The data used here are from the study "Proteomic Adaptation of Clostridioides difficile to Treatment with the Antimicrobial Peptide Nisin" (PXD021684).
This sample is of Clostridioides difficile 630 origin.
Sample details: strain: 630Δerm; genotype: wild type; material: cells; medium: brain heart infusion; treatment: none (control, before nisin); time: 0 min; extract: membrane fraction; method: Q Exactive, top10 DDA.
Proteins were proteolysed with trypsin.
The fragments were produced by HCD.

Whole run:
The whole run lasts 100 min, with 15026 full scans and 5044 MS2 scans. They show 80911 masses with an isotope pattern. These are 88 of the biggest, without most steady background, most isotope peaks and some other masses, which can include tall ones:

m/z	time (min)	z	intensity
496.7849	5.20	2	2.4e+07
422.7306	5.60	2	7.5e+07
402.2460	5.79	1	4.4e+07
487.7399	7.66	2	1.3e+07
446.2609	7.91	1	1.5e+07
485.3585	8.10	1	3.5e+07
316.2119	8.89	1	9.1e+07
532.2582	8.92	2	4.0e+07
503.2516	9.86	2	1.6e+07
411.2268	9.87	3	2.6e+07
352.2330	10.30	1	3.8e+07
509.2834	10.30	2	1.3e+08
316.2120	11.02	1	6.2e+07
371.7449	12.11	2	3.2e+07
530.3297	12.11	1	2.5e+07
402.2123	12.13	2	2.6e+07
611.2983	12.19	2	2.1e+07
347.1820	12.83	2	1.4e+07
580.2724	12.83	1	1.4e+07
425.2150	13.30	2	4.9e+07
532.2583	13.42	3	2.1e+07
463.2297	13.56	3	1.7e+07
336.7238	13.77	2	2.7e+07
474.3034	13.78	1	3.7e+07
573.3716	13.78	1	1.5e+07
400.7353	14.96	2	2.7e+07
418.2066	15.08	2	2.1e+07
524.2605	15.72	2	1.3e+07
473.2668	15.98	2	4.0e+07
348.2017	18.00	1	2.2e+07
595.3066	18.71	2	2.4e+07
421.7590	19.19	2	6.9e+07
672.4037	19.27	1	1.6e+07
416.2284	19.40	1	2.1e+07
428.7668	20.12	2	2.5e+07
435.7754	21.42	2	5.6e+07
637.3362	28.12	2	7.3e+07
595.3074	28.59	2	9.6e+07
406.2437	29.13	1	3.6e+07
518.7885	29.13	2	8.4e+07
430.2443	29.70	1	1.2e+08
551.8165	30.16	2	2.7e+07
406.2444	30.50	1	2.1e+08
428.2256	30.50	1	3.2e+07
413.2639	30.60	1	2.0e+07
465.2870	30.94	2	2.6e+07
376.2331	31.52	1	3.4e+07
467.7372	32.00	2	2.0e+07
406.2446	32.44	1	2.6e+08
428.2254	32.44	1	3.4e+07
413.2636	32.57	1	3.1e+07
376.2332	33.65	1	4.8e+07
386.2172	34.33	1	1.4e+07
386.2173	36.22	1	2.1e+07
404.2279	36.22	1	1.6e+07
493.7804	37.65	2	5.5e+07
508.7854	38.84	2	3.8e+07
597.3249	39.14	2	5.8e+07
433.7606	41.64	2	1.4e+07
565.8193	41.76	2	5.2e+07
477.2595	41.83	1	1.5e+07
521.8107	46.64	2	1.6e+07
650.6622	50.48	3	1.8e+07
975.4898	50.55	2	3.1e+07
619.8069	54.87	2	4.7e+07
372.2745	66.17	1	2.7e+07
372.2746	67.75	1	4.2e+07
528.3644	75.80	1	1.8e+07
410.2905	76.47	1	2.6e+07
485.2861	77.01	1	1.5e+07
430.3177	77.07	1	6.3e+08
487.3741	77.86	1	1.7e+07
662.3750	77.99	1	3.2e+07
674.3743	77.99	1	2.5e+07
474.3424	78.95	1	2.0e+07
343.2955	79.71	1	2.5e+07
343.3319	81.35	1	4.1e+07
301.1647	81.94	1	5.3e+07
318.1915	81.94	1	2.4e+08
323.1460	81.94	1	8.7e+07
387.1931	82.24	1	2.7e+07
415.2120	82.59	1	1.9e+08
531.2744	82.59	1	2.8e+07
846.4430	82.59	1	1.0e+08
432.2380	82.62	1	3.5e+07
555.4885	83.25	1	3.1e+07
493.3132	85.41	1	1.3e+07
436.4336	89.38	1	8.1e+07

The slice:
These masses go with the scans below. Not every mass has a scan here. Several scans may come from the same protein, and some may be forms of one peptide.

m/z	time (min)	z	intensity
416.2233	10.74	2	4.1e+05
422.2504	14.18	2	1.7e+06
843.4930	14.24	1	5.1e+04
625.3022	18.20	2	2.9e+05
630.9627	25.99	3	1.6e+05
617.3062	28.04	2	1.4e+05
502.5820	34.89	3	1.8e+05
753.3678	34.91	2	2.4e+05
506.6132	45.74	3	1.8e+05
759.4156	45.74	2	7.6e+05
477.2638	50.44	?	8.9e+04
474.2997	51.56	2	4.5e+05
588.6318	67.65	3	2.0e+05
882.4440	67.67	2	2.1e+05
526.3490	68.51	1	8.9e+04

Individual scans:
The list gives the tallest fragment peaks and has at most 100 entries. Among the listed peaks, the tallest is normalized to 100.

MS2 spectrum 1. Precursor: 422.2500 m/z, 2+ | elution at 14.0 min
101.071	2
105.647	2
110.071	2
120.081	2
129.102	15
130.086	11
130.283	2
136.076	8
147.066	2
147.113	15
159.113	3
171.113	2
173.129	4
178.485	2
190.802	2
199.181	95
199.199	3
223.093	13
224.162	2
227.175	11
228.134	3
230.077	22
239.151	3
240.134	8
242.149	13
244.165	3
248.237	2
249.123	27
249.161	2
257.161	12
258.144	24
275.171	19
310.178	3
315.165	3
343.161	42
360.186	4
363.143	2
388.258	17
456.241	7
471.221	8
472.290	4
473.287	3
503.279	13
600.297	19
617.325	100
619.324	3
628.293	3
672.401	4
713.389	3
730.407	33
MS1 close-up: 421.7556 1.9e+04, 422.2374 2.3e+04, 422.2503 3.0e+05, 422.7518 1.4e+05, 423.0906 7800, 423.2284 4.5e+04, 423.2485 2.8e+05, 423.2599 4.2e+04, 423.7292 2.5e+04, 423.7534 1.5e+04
Proposed sequence: LINDLQK - confident
Fragment annotation: 617.325 is y5; 199.181 is a2; 343.161 is internal IND; 730.407 is y6; 258.144 is y2-NH3; 230.077 is internal ND; 275.171 is y2; 600.297 is y5-NH3; 388.258 is y3; 129.102 is y1-H2O; 147.113 is y1; 503.279 is y4; 242.149 is internal LQ; 257.161 is y2-H2O; 227.175 is b2; 130.086 is y1-NH3; 471.221 is internal NDLQ; 456.241 is b4; 713.389 is y6-NH3; 228.134 is internal IN; 101.071 is Q immonium

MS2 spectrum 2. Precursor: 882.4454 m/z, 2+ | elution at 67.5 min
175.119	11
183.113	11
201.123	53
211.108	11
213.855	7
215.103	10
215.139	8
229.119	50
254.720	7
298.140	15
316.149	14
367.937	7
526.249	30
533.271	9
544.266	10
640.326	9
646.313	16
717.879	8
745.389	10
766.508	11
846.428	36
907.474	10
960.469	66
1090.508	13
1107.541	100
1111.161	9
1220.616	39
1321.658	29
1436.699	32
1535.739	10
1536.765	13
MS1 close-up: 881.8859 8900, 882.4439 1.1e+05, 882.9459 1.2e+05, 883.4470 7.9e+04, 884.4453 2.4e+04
Proposed sequence: EVVDTLFNTVNDIER - confident
Fragment annotation: 1107.541 is y9; 960.469 is y8; 201.123 is a2; 229.119 is b2; 1220.616 is y10; 846.428 is y7; 1436.699 is y12; 526.249 is b5-H2O; 1321.658 is y11; 646.313 is y5; 298.140 is internal VDT-H2O; 316.149 is internal VDT; 1090.508 is y9-NH3; 211.108 is b2-H2O; 175.119 is y1; 544.266 is b5; 215.103 is internal VD; 745.389 is y6; 215.139 is internal TL

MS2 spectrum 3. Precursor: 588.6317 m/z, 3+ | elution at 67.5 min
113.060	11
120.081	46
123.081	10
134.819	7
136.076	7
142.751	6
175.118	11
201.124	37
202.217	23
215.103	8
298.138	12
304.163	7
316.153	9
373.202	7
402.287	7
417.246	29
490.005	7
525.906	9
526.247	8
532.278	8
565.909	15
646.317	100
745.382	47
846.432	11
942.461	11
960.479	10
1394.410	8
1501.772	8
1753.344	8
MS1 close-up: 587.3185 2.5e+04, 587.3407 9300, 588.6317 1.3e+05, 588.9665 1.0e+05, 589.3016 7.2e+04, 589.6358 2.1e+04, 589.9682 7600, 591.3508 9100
Same neutral mass as scan 2, at another charge and at about the same time. Recurring here: scan 2's y1, y5, y6, y7 and y8.
Proposed sequence: EVVDTLFNTVNDIER - confident
Fragment annotation: 646.317 is y5; 745.382 is y6; 120.081 is F immonium; 201.124 is a2; 417.246 is y3; 298.138 is internal VDT-H2O; 175.118 is y1; 846.432 is y7; 942.461 is y8-H2O; 960.479 is y8; 316.153 is internal VDT; 532.278 is y4; 215.103 is internal VD; 526.247 is b5-H2O; 304.163 is y2; 373.202 is y6^2

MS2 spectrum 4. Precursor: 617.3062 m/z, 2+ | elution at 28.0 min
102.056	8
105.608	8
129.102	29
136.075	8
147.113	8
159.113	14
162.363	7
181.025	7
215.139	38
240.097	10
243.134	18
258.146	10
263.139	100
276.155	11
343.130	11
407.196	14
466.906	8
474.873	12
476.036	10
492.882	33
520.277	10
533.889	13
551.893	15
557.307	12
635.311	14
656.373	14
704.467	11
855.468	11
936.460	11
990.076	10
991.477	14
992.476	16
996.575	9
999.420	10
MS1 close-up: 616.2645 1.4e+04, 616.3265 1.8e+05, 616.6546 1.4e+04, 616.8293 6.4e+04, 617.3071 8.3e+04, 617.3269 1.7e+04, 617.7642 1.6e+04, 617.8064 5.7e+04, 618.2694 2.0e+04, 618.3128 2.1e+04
Proposed sequence: IEEQVDIMEK - confident
Fragment annotation: 215.139 is a2; 129.102 is y1-H2O; 243.134 is b2; 992.476 is y8 M+1; 407.196 is y3; 635.311 is y5; 991.477 is y8; 276.155 is y2; 520.277 is y4; 258.146 is y2-H2O; 147.113 is y1; 102.056 is E immonium

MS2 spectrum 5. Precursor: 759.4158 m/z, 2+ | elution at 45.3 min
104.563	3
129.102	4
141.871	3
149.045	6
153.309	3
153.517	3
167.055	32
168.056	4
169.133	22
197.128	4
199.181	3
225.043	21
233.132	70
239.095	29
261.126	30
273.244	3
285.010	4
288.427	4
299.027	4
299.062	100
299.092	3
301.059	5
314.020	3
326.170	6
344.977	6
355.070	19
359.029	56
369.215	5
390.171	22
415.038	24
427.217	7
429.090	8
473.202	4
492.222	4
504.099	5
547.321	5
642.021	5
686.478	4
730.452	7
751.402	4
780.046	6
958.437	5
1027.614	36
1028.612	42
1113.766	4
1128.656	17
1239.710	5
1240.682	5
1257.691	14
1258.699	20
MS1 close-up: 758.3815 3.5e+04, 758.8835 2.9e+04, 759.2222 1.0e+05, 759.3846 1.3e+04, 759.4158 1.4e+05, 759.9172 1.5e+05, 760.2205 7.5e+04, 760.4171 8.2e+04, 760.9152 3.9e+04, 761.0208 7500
Proposed sequence: M(+15.99)IETPSIALANTIK - fairly confident
Fragment annotation: 233.132 is a2; 1028.612 is y10 M+1; 1027.614 is y10; 261.126 is b2; 390.171 is b3; 1258.699 is y12 M+1; 1128.656 is y11; 1257.691 is y12; 427.217 is b4-CH4SO; 730.452 is y7; 326.170 is b3-CH4SO; 1240.682 is y12-NH3; 1239.710 is y12-H2O; 369.215 is internal PSIA; 473.202 is b4-H2O; 129.102 is y1-H2O; 197.128 is b2-CH4SO

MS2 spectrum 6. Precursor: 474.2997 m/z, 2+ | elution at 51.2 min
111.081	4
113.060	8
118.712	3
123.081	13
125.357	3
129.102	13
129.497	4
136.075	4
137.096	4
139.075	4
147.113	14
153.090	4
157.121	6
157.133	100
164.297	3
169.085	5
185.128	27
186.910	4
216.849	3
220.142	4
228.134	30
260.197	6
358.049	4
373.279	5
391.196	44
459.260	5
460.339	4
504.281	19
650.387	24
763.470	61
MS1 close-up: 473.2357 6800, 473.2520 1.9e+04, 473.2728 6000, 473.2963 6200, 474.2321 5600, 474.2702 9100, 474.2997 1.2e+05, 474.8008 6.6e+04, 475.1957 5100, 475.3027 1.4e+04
Proposed sequence: AILNYLLK - confident
Fragment annotation: 157.133 is a2; 763.470 is y6; 391.196 is internal LNY; 228.134 is internal LN; 185.128 is b2; 650.387 is y5; 504.281 is internal ILNY; 147.113 is y1; 129.102 is y1-H2O; 260.197 is y2; 373.279 is y3; 136.075 is Y immonium

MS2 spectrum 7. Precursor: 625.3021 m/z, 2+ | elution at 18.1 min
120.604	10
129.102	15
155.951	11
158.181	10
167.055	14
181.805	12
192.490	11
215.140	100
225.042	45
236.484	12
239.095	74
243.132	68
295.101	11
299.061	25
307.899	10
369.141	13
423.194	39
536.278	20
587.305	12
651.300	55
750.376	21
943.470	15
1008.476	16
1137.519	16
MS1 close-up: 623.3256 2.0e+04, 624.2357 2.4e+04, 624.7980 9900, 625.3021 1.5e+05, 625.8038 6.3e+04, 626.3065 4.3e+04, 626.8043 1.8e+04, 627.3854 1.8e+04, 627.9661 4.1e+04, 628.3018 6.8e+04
Compared with scan 4, this peptide measures about 15.99 Da heavier. Shared peaks include that scan's b2. Moved by the same mass: scan 4's y3 to 423.194, y4 to 536.278, y5 to 651.300.
Proposed sequence: IEEQVDIM(+15.99)EK - confident
Fragment annotation: 215.140 is a2; 243.132 is b2; 651.300 is y5; 423.194 is y3; 750.376 is y6; 536.278 is y4; 129.102 is y1-H2O; 587.305 is y5-CH4SO

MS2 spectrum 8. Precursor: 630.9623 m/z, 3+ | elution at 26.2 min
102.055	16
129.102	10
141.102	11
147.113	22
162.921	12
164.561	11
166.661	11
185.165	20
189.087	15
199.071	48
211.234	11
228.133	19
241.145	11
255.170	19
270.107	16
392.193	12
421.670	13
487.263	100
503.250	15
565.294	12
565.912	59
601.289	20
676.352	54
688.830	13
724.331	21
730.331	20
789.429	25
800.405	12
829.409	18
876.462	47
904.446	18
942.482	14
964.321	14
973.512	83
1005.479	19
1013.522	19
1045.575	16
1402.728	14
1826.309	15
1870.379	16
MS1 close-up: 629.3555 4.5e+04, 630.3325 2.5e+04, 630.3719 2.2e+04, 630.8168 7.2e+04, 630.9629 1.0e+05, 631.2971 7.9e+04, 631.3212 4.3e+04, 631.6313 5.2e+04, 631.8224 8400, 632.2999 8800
Proposed sequence: ESLNASM(+15.99)EALVEHSTEK - confident
Fragment annotation: 199.071 is b2-H2O; 147.113 is y1; 724.331 is y13^2; 730.331 is y6; 601.289 is y5; 1013.522 is y9; 829.409 is y7; 102.055 is a1; 189.087 is a2; 942.482 is y8; 688.830 is y12^2; 129.102 is y1-H2O
Apparently also in the isolation window: ESAPSLSAEELK (2+), giving 676.352 is y6; 789.429 is y7; 876.462 is y8; 973.512 is y9

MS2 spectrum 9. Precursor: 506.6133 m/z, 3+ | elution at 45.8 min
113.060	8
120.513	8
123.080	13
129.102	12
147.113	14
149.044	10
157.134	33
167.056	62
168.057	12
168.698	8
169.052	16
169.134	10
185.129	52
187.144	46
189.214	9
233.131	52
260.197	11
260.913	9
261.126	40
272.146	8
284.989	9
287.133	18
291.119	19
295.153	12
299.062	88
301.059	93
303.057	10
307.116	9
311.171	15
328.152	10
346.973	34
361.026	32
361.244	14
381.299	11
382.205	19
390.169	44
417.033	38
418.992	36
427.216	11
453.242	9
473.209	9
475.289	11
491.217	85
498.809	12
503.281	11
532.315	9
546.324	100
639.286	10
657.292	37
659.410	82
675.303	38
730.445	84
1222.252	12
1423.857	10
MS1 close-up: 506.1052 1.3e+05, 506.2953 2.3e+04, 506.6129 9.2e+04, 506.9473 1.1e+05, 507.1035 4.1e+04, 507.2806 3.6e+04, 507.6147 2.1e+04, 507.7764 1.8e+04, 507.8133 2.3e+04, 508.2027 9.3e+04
The same neutral mass as scan 5, at another charge and at about the same time. The peaks in common include scan 5's b2, b3 and y7.
Proposed sequence: M(+15.99)IETPSIALANTIK - confident
Fragment annotation: 546.324 is y5; 491.217 is b4; 730.445 is y7; 659.410 is y6; 233.131 is a2; 185.129 is internal IA; 390.169 is b3; 261.126 is b2; 675.303 is b6; 657.292 is b6-H2O; 157.134 is internal IA-CO; 287.133 is internal ANT; 361.244 is y3; 147.113 is y1; 129.102 is y1-H2O; 260.197 is y2; 475.289 is y4; 427.216 is b4-CH4SO; 328.152 is internal ETP; 473.209 is b4-H2O

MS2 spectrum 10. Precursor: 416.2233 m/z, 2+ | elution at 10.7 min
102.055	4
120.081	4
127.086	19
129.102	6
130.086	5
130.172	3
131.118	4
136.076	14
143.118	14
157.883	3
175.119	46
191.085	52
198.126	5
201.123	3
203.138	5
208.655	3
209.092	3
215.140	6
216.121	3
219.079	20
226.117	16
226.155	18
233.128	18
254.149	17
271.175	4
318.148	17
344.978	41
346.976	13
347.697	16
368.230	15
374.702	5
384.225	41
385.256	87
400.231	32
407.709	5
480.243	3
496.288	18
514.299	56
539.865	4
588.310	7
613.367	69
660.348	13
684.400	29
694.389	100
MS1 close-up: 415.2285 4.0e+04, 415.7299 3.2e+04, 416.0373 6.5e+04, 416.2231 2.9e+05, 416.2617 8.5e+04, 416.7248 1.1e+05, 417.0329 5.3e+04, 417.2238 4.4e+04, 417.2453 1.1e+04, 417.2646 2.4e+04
Proposed sequence: M(+15.99)AVEPLR - confident
Fragment annotation: 385.256 is y3; 613.367 is y5; 514.299 is y4; 191.085 is a2; 175.119 is y1; 384.225 is p-CH4SO^2; 684.400 is y6; 219.079 is b2; 496.288 is y4-H2O; 318.148 is b3; 254.149 is b3-CH4SO; 368.230 is y3-NH3; 407.709 is p-NH3^2; 271.175 is y2-NH3; 102.055 is E immonium; 480.243 is b5-CH4SO

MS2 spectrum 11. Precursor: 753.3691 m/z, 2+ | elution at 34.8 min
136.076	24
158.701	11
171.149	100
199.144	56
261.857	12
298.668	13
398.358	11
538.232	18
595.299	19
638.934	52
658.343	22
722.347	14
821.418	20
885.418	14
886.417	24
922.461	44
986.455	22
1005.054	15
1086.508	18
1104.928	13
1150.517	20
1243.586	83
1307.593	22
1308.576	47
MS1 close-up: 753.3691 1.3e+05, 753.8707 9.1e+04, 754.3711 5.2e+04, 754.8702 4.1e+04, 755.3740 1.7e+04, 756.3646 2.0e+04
Proposed sequence: VVSAYTYALESM(+15.99)R - fairly confident
Fragment annotation: 171.149 is a2; 199.144 is b2; 922.461 is y8-CH4SO; 136.076 is Y immonium; 986.455 is y8; 1307.593 is y11; 821.418 is y7-CH4SO; 538.232 is y4; 885.418 is y7; 722.347 is y6

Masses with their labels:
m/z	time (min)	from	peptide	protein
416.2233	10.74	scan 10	M(+15.99)AVEPLR	Sodium:phosphate symporter (Q180D0)
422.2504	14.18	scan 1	LINDLQK	Sodium:phosphate symporter (Q180D0)
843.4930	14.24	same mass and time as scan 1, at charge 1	LINDLQK	Sodium:phosphate symporter (Q180D0)
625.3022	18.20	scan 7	IEEQVDIM(+15.99)EK	Sodium:phosphate symporter (Q180D0)
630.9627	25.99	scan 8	ESLNASM(+15.99)EALVEHSTEK	Sodium:phosphate symporter (Q180D0)
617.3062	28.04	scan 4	IEEQVDIMEK	Sodium:phosphate symporter (Q180D0)
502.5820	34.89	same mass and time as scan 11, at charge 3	VVSAYTYALESM(+15.99)R	Sodium:phosphate symporter (Q180D0)
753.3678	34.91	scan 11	VVSAYTYALESM(+15.99)R	Sodium:phosphate symporter (Q180D0)
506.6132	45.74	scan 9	M(+15.99)IETPSIALANTIK	Sodium:phosphate symporter (Q180D0)
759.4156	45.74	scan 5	M(+15.99)IETPSIALANTIK	Sodium:phosphate symporter (Q180D0)
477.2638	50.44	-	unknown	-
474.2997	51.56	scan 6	AILNYLLK	Sodium:phosphate symporter (Q180D0)
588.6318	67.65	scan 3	EVVDTLFNTVNDIER	Sodium:phosphate symporter (Q180D0)
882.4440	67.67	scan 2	EVVDTLFNTVNDIER	Sodium:phosphate symporter (Q180D0)
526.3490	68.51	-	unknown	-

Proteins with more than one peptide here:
- Scans 1, 2, 3, 4, 5, 6, 7, 8, 9, 10 and 11: 8 peptides of Sodium:phosphate symporter (CD630_32860, Q180D0). These scans cover residues 149-155, 329-342, 353-369, 379-393, 405-419, 456-468 and 481-490 of its 542 residues.